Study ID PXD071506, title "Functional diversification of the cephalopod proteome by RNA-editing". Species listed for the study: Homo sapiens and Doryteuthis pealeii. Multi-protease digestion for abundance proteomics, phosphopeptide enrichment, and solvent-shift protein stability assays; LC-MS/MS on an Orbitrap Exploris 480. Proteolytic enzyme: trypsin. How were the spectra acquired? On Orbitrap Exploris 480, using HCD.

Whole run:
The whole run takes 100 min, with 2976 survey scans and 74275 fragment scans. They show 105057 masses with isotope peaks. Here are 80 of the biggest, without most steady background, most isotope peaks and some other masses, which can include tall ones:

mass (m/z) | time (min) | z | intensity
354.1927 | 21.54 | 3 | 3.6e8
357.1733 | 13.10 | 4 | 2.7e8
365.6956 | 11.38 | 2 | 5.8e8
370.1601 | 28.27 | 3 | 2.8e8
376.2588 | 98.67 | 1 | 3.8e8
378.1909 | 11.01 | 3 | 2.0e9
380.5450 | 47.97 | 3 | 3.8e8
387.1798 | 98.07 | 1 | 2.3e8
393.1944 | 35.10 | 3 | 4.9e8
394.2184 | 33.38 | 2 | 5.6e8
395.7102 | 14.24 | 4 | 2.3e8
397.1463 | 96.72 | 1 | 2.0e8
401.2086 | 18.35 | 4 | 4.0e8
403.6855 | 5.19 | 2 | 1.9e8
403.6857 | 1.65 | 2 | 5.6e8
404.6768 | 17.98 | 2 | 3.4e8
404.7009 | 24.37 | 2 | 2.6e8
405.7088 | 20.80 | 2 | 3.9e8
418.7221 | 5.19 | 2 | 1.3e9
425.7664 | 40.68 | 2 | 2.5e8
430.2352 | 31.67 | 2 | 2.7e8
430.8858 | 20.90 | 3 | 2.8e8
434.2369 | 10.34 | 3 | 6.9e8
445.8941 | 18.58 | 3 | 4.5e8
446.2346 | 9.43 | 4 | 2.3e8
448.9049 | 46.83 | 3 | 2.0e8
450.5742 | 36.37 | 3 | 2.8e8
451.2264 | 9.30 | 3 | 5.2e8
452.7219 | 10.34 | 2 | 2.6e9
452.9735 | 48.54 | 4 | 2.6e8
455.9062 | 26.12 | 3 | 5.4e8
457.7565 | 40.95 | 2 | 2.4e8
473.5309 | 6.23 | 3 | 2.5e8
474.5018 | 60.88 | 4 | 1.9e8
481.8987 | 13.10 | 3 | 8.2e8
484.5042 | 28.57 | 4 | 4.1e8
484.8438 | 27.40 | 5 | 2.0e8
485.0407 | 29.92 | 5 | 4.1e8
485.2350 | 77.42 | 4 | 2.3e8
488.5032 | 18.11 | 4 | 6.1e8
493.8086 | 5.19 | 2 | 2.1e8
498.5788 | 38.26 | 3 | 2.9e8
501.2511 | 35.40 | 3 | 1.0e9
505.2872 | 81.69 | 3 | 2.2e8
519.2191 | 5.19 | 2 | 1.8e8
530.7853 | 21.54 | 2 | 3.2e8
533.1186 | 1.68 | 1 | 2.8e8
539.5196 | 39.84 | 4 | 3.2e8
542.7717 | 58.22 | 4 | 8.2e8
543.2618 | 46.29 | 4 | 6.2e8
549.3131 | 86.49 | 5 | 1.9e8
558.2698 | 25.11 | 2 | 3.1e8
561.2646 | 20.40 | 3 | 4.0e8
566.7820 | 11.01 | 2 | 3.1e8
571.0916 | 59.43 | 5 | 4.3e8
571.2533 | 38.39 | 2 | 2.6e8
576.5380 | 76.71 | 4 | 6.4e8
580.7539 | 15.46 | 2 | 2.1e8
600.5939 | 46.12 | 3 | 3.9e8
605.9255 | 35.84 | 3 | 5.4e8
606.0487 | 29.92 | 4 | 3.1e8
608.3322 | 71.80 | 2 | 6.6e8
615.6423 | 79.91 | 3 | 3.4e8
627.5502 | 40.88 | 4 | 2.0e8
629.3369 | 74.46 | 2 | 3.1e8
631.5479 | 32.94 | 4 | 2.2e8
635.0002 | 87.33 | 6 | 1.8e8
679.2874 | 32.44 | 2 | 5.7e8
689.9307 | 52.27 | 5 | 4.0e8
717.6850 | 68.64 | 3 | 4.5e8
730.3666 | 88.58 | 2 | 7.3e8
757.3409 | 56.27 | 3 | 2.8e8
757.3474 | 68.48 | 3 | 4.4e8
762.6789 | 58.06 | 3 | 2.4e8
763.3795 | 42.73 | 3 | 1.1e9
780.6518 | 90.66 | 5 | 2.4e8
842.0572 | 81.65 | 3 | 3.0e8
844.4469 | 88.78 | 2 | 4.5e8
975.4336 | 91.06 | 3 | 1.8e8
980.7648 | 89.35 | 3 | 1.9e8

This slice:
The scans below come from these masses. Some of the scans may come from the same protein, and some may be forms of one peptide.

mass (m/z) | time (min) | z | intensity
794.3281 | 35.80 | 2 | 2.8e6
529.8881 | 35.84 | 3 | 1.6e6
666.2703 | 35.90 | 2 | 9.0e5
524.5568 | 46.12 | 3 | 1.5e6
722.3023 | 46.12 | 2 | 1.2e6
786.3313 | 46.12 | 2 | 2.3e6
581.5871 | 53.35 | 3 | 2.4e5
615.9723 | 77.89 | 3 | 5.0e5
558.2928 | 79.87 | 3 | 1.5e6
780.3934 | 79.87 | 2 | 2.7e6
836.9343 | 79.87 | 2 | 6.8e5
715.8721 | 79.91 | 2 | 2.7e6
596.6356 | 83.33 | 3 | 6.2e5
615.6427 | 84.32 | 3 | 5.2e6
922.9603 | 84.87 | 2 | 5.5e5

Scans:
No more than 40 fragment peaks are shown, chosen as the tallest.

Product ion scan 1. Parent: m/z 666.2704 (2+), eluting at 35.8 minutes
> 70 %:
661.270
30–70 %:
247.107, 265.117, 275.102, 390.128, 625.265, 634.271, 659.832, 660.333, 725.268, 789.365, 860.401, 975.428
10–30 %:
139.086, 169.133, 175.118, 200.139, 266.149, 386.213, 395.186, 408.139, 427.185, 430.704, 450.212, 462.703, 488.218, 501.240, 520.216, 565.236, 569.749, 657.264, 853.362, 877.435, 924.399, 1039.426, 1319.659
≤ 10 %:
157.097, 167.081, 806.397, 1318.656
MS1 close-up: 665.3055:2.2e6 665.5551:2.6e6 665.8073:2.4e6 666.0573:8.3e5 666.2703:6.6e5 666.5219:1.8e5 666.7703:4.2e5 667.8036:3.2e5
Ranking: {"EYDAKC[+57.0215]DQM[+15.9949]R": "firm, 99%"}
Source protein: 70 kDa neurofilament protein (Q01241, Doryteuthis pealeii)
Fragment annotation: y1 (175.118), a2 (265.117), b2-H2O (275.102), y3-CH4SO (386.213), b3-H2O (390.128), y6-CH4SO++ (395.186), b3 (408.139), y6++ (427.185), y7-CH4SO++ (430.704), y3 (450.212), y7++ (462.703), y8-CH4SO++ (488.218), y4-CH4SO (501.240), y8++ (520.216), y4 (565.236), prec-CH4SO++ (634.271), prec-H2O++ (657.264), y5-CH4SO (661.270), y5 (725.268), y6-CH4SO (789.365), y6 (853.362), y7-CH4SO (860.401), y7 (924.399), y8-CH4SO (975.428), y8 (1039.426)

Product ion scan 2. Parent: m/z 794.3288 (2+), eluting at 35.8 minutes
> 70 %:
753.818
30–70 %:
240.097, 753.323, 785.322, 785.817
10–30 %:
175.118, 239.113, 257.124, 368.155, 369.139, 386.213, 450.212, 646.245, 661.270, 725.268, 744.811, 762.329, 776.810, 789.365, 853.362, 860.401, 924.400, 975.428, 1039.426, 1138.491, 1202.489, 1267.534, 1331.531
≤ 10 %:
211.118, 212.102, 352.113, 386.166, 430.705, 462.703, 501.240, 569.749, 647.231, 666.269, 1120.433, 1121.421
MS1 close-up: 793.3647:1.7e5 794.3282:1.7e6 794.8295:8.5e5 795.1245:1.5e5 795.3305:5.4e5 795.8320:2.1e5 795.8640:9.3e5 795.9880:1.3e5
Relative to scan 1, this peptide measures about 256.12 Da heavier. Shared peaks include scan 1's y1, y3, y5, y6, y7, y7++ and y8.
Ranking: {"QQEYDAKC[+57.0215]DQM[+15.9949]R": "firm, 99%"}
Source protein: 70 kDa neurofilament protein (Q01241, Doryteuthis pealeii)
Fragment annotation: y1 (175.118), b2-H2O (239.113), b2-NH3 (240.097), b2 (257.124), b3-H2O (368.155), b3-NH3 (369.139), b3 (386.166), y3-CH4SO (386.213), y7-CH4SO++ (430.705), y3 (450.212), y7++ (462.703), y4-CH4SO (501.240), b5-H2O (646.245), b5-NH3 (647.231), y5-CH4SO (661.270), y10++ (666.269), y5 (725.268), prec-CH4SO++ (762.329), prec-H2O++ (785.322), prec-NH3++ (785.817), y6-CH4SO (789.365), y6 (853.362), y7-CH4SO (860.401), y7 (924.400), y8-CH4SO (975.428), y8 (1039.426), b9-H2O (1120.433), b9-NH3 (1121.421), y9-CH4SO (1138.491), y9 (1202.489), y10-CH4SO (1267.534), y10 (1331.531)

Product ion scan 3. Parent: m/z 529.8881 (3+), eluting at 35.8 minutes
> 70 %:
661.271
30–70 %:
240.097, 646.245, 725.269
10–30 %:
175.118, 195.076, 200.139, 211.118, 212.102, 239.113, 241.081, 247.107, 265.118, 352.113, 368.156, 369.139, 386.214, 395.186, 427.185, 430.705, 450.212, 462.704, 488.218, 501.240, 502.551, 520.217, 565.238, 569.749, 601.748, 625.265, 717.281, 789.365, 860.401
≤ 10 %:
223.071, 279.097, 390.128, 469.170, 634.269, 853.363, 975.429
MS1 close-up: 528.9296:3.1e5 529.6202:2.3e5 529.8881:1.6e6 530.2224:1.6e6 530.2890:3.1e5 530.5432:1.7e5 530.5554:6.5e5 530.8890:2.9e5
Same neutral mass as scan 2, at another charge and at about the same time. Shared peaks include scan 2's y1, y3, y5, y6 and y7++.
Ranking: {"QQEYDAKC[+57.0215]DQM[+15.9949]R": "firm, 99%"}
Source protein: 70 kDa neurofilament protein (Q01241, Doryteuthis pealeii)
Fragment annotation: y1 (175.118), internal AK (200.139), b2-H2O (239.113), b2-NH3 (240.097), internal YD (279.097), b3-H2O (368.156), b3-NH3 (369.139), y3-CH4SO (386.214), y6-CH4SO++ (395.186), y6++ (427.185), y7-CH4SO++ (430.705), y3 (450.212), y7++ (462.704), y8-CH4SO++ (488.218), y4-CH4SO (501.240), y8++ (520.217), y4 (565.238), y9-CH4SO++ (569.749), y9++ (601.748), b5-H2O (646.245), y5-CH4SO (661.271), b6-H2O (717.281), y5 (725.269), y6-CH4SO (789.365), y6 (853.363), y7-CH4SO (860.401), y8-CH4SO (975.429)

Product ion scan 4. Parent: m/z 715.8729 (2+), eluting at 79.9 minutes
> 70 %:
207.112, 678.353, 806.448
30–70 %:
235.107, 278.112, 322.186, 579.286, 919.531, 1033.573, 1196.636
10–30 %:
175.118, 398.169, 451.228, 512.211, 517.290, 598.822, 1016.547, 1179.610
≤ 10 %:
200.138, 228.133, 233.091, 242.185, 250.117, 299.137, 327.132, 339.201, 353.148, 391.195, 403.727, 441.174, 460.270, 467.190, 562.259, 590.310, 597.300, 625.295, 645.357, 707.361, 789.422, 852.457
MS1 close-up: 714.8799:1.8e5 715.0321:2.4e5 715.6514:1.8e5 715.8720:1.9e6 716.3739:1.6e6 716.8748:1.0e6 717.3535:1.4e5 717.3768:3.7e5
Ranking: {"AYYNLKVQEFR": "firm, 99%"}
Source protein: 70 kDa neurofilament protein (Q01241, Doryteuthis pealeii)
Fragment annotation: y1 (175.118), internal NL-CO (200.138), a2 (207.112), internal NL (228.133), b2 (235.107), internal LK (242.185), internal YN-CO (250.117), internal YN (278.112), internal YY-CO (299.137), y2 (322.186), internal YY (327.132), internal YNL (391.195), b3 (398.169), y6++ (403.727), internal YYN (441.174), y3 (451.228), y7++ (460.270), b4 (512.211), y8++ (517.290), y4-NH3 (562.259), y4 (579.286), y9-NH3++ (590.310), a5 (597.300), y9++ (598.822), b5 (625.295), y5 (678.353), prec-NH3++ (707.361), y6-NH3 (789.422), y6 (806.448), b7 (852.457), y7 (919.531), y8-NH3 (1016.547), y8 (1033.573), y9-NH3 (1179.610), y9 (1196.636)

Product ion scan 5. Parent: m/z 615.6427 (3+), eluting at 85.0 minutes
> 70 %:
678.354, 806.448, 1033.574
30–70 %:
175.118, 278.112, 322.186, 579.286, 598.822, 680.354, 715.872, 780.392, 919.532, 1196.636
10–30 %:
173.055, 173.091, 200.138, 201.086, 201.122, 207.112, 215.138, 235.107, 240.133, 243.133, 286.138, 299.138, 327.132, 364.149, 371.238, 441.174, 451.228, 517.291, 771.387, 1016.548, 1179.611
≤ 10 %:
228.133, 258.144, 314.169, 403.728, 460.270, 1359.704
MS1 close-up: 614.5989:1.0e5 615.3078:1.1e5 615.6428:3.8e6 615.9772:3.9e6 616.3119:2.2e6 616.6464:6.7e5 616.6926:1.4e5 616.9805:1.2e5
Against scan 4, the neutral mass is about 414.18 Da heavier. The peaks in common include that scan's y6, y6++, y7, y7++, y8, y8++, y9 and y9++.
Ranking: {"GDIEAYYNLKVQEFR": "firm, 99%"}
Source protein: 70 kDa neurofilament protein (Q01241, Doryteuthis pealeii)
Fragment annotation: b2 (173.055), internal EA-CO (173.091), y1 (175.118), internal NL-CO (200.138), internal EA (201.086), internal AY-CO (207.112), internal IE-CO (215.138), internal NL (228.133), internal AY (235.107), internal IE (243.133), a3 (258.144), internal YN (278.112), b3 (286.138), internal YY-CO (299.138), internal IEA (314.169), y2 (322.186), internal YY (327.132), internal EAY (364.149), y6++ (403.728), internal YYN (441.174), y3 (451.228), y7++ (460.270), y8++ (517.291), y4 (579.286), y9++ (598.822), y5 (678.354), y10++ (680.354), y11++ (715.872), y12-H2O++ (771.387), y12++ (780.392), y6 (806.448), y7 (919.532), y8-NH3 (1016.548), y8 (1033.574), y9-NH3 (1179.611), y9 (1196.636), y10 (1359.704)

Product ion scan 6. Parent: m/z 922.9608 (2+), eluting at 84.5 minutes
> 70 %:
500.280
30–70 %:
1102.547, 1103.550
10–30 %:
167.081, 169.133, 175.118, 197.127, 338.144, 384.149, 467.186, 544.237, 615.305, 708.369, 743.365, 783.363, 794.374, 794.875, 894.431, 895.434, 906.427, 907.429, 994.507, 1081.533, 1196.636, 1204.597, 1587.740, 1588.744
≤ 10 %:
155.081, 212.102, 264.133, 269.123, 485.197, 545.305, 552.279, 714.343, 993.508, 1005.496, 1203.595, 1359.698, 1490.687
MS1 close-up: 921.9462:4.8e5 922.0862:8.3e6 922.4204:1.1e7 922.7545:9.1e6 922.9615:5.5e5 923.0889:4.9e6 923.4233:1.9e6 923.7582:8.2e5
The same neutral mass as scan 5, at another charge and at about the same time. The peaks in common include that scan's y1, y9 and y10.
Ranking: {"GDIEAYYNLKVQEFR": "tentative, 60%"}
Source protein: 70 kDa neurofilament protein (Q01241, Doryteuthis pealeii), if the peptide is right
Fragment annotation: y1 (175.118), y9 (1196.636), y10 (1359.698)

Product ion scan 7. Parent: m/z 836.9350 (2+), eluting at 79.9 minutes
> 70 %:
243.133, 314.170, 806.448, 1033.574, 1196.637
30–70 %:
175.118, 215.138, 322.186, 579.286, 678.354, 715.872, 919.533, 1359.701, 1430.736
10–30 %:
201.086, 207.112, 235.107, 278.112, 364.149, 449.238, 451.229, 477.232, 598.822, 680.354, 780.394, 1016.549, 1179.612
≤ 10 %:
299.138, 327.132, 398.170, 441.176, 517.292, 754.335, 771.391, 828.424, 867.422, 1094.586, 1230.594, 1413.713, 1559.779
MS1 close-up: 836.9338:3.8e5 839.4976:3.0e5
Against scan 5, this peptide measures about 172.05 Da lighter. Recurring here: scan 5's y8, y8++, y9, y9++, y10, y10++, y11++ and y12++.
Ranking: {"IEAYYNLKVQEFR": "firm, 99%"}
Source protein: 70 kDa neurofilament protein (Q01241, Doryteuthis pealeii)
Fragment annotation: y1 (175.118), internal EA (201.086), internal AY-CO (207.112), a2 (215.138), internal AY (235.107), b2 (243.133), internal YN (278.112), internal YY-CO (299.138), b3 (314.170), y2 (322.186), internal YY (327.132), internal EAY (364.149), internal AYY (398.170), internal YYN (441.176), a4 (449.238), y3 (451.229), b4 (477.232), y8++ (517.292), y4 (579.286), y9++ (598.822), y5 (678.354), y10++ (680.354), y11++ (715.872), b6 (754.335), y12-H2O++ (771.391), y12++ (780.394), y6 (806.448), prec-NH3++ (828.424), b7 (867.422), y7 (919.533), y8-NH3 (1016.549), y8 (1033.574), b9 (1094.586), y9-NH3 (1179.612), y9 (1196.637), y10 (1359.701), y11-NH3 (1413.713), y11 (1430.736), y12 (1559.779)

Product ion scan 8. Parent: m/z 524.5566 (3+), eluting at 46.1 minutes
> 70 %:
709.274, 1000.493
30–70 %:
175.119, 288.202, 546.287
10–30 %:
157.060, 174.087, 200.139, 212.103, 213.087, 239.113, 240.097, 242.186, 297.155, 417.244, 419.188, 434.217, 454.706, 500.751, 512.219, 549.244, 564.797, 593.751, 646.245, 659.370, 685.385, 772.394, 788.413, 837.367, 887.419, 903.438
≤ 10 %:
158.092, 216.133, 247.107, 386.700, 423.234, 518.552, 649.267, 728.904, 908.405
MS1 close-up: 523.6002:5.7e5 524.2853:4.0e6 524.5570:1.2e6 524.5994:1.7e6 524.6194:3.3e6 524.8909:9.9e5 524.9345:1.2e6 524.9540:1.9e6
Compared with scan 3, the neutral mass is about 15.99 Da lighter. Shared peaks include that scan's y1. Shifted by that mass, divided by the ion's charge: that scan's y3 to 434.217, y4 to 549.244, y5 to 709.274, y6 to 837.367, y6++ to 419.188.
Ranking: {"QQEYDAKC[+57.0215]DQMR": "firm, 99%"}
Source protein: 70 kDa neurofilament protein (Q01241, Doryteuthis pealeii)
Fragment annotation: y1-NH3 (158.092), y1 (175.119), internal AK (200.139), b2-H2O (239.113), b2-NH3 (240.097), y6++ (419.188), y3 (434.217), y7++ (454.706), prec-H2O+++ (518.552), y4 (549.244), y9++ (593.751), b5-H2O (646.245), y10-H2O++ (649.267), y5 (709.274), y6 (837.367), y7 (908.405)

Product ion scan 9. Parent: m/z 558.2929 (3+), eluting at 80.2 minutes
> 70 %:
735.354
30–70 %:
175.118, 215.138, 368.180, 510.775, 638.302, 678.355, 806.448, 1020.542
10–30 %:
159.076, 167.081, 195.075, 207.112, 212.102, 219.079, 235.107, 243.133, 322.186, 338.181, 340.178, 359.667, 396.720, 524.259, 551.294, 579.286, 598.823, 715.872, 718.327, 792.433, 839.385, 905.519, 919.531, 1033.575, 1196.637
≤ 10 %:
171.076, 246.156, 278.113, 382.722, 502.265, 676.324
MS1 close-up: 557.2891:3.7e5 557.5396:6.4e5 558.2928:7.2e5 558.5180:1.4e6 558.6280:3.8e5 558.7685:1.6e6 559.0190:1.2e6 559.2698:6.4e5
Same neutral mass as scan 7, at another charge and at about the same time. The peaks in common include scan 7's y4, y5, y6, y7, y8, y9, y9++ and y11++.
Ranking: {"IEAYYNLKVQEFR": "firm, 99%"}
Source protein: 70 kDa neurofilament protein (Q01241, Doryteuthis pealeii)
Fragment annotation: y1 (175.118), a2 (215.138), b2 (243.133), y2 (322.186), y4 (579.286), y9++ (598.823), y5 (678.355), y11++ (715.872), y6 (806.448), y7 (919.531), y8 (1033.575), y9 (1196.637)

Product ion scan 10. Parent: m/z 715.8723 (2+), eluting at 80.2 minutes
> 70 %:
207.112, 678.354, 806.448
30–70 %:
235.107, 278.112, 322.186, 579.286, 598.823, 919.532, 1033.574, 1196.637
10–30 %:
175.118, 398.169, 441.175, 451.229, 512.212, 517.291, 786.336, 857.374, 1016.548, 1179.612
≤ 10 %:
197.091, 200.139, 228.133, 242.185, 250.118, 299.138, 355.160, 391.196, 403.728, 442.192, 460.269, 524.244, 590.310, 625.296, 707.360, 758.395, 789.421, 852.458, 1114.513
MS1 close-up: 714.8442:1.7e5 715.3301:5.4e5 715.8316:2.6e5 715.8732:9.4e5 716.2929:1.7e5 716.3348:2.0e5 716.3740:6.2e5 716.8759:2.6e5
Same precursor as scan 4 and at about the same time. The peaks in common include that scan's y6, y6++, y7, y7++, y8, y8++, y9 and y9++.
Ranking: {"AYYNLKVQEFR": "firm, 99%"}
Source protein: 70 kDa neurofilament protein (Q01241, Doryteuthis pealeii)
Fragment annotation: y1 (175.118), internal NL-CO (200.139), a2 (207.112), internal NL (228.133), b2 (235.107), internal LK (242.185), internal YN-CO (250.118), internal YN (278.112), y2 (322.186), internal YNL (391.196), b3 (398.169), y6++ (403.728), internal YYN (441.175), y3 (451.229), y7++ (460.269), b4 (512.212), y8++ (517.291), y4 (579.286), y9-NH3++ (590.310), y9++ (598.823), b5 (625.296), y5 (678.354), prec-NH3++ (707.360), y6-NH3 (789.421), y6 (806.448), b7 (852.458), y7 (919.532), y8-NH3 (1016.548), y8 (1033.574), y9-NH3 (1179.612), y9 (1196.637)

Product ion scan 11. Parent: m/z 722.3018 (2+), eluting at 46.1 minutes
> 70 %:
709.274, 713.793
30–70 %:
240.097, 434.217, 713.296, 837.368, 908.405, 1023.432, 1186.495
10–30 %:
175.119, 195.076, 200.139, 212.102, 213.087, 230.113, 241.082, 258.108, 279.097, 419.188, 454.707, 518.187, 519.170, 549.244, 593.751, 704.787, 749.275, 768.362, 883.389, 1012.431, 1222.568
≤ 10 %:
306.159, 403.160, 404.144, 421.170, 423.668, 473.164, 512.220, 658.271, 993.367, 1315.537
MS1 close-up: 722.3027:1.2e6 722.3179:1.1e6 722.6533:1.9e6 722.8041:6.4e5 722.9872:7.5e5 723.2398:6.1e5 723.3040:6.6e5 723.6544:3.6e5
Against scan 8, this peptide measures about 128.06 Da lighter. The two peak together, so the shorter may have broken off the longer in the ion source. Recurring here: that scan's y3, y4, y5, y6, y6++, y7, y7++ and y9++.
Ranking: {"QEYDAKC[+57.0215]DQMR": "firm, 99%"}
Source protein: 70 kDa neurofilament protein (Q01241, Doryteuthis pealeii)
Fragment annotation: y1 (175.119), internal AK (200.139), a2 (230.113), b2-H2O (240.097), b2-NH3 (241.082), b2 (258.108), internal YD (279.097), y2 (306.159), b3-H2O (403.160), b3-NH3 (404.144), y6++ (419.188), b3 (421.170), y3 (434.217), y7++ (454.707), y8++ (512.220), b4-H2O (518.187), b4-NH3 (519.170), y4 (549.244), y9++ (593.751), y10++ (658.271), y5 (709.274), prec-H2O++ (713.296), prec-NH3++ (713.793), y6 (837.368), y7 (908.405), b8-NH3 (993.367), y8 (1023.432), y9 (1186.495), y10 (1315.537)

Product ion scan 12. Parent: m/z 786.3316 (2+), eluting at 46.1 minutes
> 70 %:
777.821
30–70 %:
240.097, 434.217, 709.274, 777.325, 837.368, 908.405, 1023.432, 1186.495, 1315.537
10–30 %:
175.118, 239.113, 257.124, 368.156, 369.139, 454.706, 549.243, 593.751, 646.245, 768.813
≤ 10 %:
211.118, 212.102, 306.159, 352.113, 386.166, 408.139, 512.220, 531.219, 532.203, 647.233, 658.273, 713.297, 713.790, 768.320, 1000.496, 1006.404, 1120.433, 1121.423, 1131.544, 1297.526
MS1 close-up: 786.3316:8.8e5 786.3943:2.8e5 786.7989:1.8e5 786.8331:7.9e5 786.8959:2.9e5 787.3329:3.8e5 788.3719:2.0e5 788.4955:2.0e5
The same neutral mass as scan 8, in a different charge state and at about the same time. Recurring here: scan 8's y1, y3, y4, y5, y6, y7, y7++ and y9++.
Ranking: {"QQEYDAKC[+57.0215]DQMR": "firm, 99%"}
Source protein: 70 kDa neurofilament protein (Q01241, Doryteuthis pealeii)
Fragment annotation: y1 (175.118), b2-H2O (239.113), b2-NH3 (240.097), b2 (257.124), y2 (306.159), b3-H2O (368.156), b3-NH3 (369.139), b3 (386.166), internal EYD (408.139), y3 (434.217), y7++ (454.706), b4-H2O (531.219), b4-NH3 (532.203), y4 (549.243), y9++ (593.751), b5-H2O (646.245), b5-NH3 (647.233), y10++ (658.273), y5 (709.274), y11-H2O++ (713.297), y11-NH3++ (713.790), prec-H2O++ (777.325), prec-NH3++ (777.821), y6 (837.368), y7 (908.405), b9-H2O (1120.433), b9-NH3 (1121.423), y9 (1186.495), y10-H2O (1297.526), y10 (1315.537)

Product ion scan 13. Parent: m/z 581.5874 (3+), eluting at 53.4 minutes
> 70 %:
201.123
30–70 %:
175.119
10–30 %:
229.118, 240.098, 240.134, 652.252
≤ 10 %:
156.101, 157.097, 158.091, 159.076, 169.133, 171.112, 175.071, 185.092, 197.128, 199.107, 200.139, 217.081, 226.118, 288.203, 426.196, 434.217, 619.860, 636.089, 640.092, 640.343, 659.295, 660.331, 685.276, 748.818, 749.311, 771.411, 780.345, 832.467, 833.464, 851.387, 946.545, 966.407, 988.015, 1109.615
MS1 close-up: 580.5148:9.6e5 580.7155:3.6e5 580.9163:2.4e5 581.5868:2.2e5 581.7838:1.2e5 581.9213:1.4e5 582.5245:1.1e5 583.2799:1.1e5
Ranking: {"DIQQEYDAKCDQMR": "firm, 99%"}
Source protein: 70 kDa neurofilament protein (Q01241, Doryteuthis pealeii)
Fragment annotation: y1-NH3 (158.091), y1 (175.119), internal AK (200.139), a2 (201.123), b2 (229.118), y7++ (426.196), y3 (434.217), y5 (652.252), y11-NH3++ (685.276), y12-H2O++ (748.818), y12-NH3++ (749.311), y6 (780.345), y7 (851.387), y8 (966.407)

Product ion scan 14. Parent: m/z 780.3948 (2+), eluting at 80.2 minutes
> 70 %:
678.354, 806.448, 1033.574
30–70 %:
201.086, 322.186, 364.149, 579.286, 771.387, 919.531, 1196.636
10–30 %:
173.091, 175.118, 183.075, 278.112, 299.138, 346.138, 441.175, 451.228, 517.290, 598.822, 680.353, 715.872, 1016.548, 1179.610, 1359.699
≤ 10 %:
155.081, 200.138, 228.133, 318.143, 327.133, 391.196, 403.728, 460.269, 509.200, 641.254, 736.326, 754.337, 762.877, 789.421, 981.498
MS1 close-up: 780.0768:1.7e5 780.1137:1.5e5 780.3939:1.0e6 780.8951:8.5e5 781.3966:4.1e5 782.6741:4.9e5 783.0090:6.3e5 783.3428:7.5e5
Compared with scan 7, the neutral mass is about 113.08 Da lighter. The two peak together, so the shorter may have broken off the longer in the ion source. The peaks in common include that scan's y7, y8, y8++, y9, y9++, y10, y10++ and y11++. Shifted by that mass: that scan's b3 to 201.086 (b2 here), b4 to 364.149 (b3 here), b6 to 641.254 (b5 here), b7 to 754.337 (b6 here), b9 to 981.498 (b8 here).
Ranking: {"EAYYNLKVQEFR": "firm, 99%"}
Source protein: 70 kDa neurofilament protein (Q01241, Doryteuthis pealeii)
Fragment annotation: a2 (173.091), y1 (175.118), b2-H2O (183.075), internal NL-CO (200.138), b2 (201.086), internal NL (228.133), internal YN (278.112), internal YY-CO (299.138), y2 (322.186), internal YY (327.133), b3-H2O (346.138), b3 (364.149), internal YNL (391.196), y6++ (403.728), internal YYN (441.175), y3 (451.228), y7++ (460.269), b4-H2O (509.200), y8++ (517.290), y4 (579.286), y9++ (598.822), b5 (641.254), y5 (678.354), y10++ (680.353), y11++ (715.872), b6-H2O (736.326), b6 (754.337), prec-H2O++ (771.387), y6-NH3 (789.421), y6 (806.448), y7 (919.531), b8 (981.498), y8-NH3 (1016.548), y8 (1033.574), y9-NH3 (1179.610), y9 (1196.636), y10 (1359.699)

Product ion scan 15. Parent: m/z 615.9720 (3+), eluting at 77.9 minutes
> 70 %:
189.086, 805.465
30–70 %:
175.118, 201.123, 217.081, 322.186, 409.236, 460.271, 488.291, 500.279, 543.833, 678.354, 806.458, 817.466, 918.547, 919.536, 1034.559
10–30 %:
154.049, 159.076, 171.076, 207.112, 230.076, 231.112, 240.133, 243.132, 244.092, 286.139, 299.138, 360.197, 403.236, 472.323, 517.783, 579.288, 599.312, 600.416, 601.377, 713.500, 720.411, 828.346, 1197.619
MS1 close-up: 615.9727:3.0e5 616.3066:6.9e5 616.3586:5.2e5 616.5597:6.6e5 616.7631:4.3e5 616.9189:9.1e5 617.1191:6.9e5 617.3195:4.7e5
Compared with scan 5, the neutral mass is about 0.99 Da heavier. The peaks in common include scan 5's b3, y1, y2, y4, y5, y6, y7 and y7++. Moved by the same mass, divided by the ion's charge: that scan's y8 to 1034.559, y8++ to 517.783, y9 to 1197.619, y9++ to 599.312.
Ranking: {"GDIEAYYN[+0.9840]LKVQEFR": "firm, 99%"}
Source protein: 70 kDa neurofilament protein (Q01241, Doryteuthis pealeii)
Fragment annotation: y1 (175.118), b3 (286.139), y2 (322.186), y7++ (460.271), y8++ (517.783), y4 (579.288), y9++ (599.312), y5 (678.354), y6 (806.458), y7 (919.536), y8 (1034.559), y9 (1197.619)

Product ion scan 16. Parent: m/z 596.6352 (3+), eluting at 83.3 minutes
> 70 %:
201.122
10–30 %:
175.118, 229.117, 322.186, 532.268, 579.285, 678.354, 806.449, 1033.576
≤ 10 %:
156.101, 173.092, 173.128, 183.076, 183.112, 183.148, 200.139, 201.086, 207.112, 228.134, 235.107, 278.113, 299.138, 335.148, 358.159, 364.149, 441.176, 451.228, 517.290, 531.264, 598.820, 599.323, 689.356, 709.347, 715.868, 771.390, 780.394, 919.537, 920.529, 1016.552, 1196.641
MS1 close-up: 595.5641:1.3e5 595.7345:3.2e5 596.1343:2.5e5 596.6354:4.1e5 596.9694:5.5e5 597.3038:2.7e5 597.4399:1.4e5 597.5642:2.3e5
Relative to scan 5, this peptide measures about 57.02 Da lighter. Shared peaks include that scan's y6, y7, y8, y8++, y9, y9++, y11++ and y12++. Moved by the same mass: scan 5's b3 to 229.117 (b2 here).
Ranking: {"DIEAYYNLKVQEFR": "firm, 99%"}
Source protein: 70 kDa neurofilament protein (Q01241, Doryteuthis pealeii)
Fragment annotation: internal EA-CO (173.092), y1 (175.118), internal EA-H2O (183.076), internal NL-CO (200.139), internal EA (201.086), a2 (201.122), internal AY-CO (207.112), internal NL (228.134), b2 (229.117), internal AY (235.107), internal YN (278.113), y2 (322.186), b3 (358.159), internal EAY (364.149), internal YYN (441.176), y3 (451.228), y8++ (517.290), y4 (579.285), y9++ (598.820), y9++ M+1 (599.323), y5 (678.354), y11++ (715.868), y12-H2O++ (771.390), y12++ (780.394), y6 (806.449), y7 (919.537), y8-NH3 (1016.552), y8 (1033.576), y9 (1196.641)

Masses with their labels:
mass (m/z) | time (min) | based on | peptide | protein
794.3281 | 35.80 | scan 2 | QQEYDAKC[+57.0215]DQM[+15.9949]R | 70 kDa neurofilament protein (Q01241)
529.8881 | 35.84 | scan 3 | QQEYDAKC[+57.0215]DQM[+15.9949]R | 70 kDa neurofilament protein (Q01241)
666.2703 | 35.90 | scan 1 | EYDAKC[+57.0215]DQM[+15.9949]R | 70 kDa neurofilament protein (Q01241)
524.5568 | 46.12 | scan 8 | QQEYDAKC[+57.0215]DQMR | 70 kDa neurofilament protein (Q01241)
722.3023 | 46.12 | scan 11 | QEYDAKC[+57.0215]DQMR | 70 kDa neurofilament protein (Q01241)
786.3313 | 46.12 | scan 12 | QQEYDAKC[+57.0215]DQMR | 70 kDa neurofilament protein (Q01241)
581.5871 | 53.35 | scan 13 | DIQQEYDAKCDQMR | 70 kDa neurofilament protein (Q01241)
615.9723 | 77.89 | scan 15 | GDIEAYYN[+0.9840]LKVQEFR | 70 kDa neurofilament protein (Q01241)
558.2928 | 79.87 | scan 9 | IEAYYNLKVQEFR | 70 kDa neurofilament protein (Q01241)
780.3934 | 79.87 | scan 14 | EAYYNLKVQEFR | 70 kDa neurofilament protein (Q01241)
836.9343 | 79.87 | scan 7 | IEAYYNLKVQEFR | 70 kDa neurofilament protein (Q01241)
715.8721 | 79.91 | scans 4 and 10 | AYYNLKVQEFR | 70 kDa neurofilament protein (Q01241)
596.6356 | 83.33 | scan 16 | DIEAYYNLKVQEFR | 70 kDa neurofilament protein (Q01241)
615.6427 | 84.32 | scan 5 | GDIEAYYNLKVQEFR | 70 kDa neurofilament protein (Q01241)
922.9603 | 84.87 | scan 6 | GDIEAYYNLKVQEFR (uncertain) | 70 kDa neurofilament protein (Q01241), if the peptide is right

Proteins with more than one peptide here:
- Scans 1, 2, 3, 4, 5, 7, 8, 9, 10, 11, 12, 13, 14, 15 and 16: 9 peptides of 70 kDa neurofilament protein (Q01241, Doryteuthis pealeii). These scans cover residues 309-337 of its 615 residues. Scan 6 may belong here too.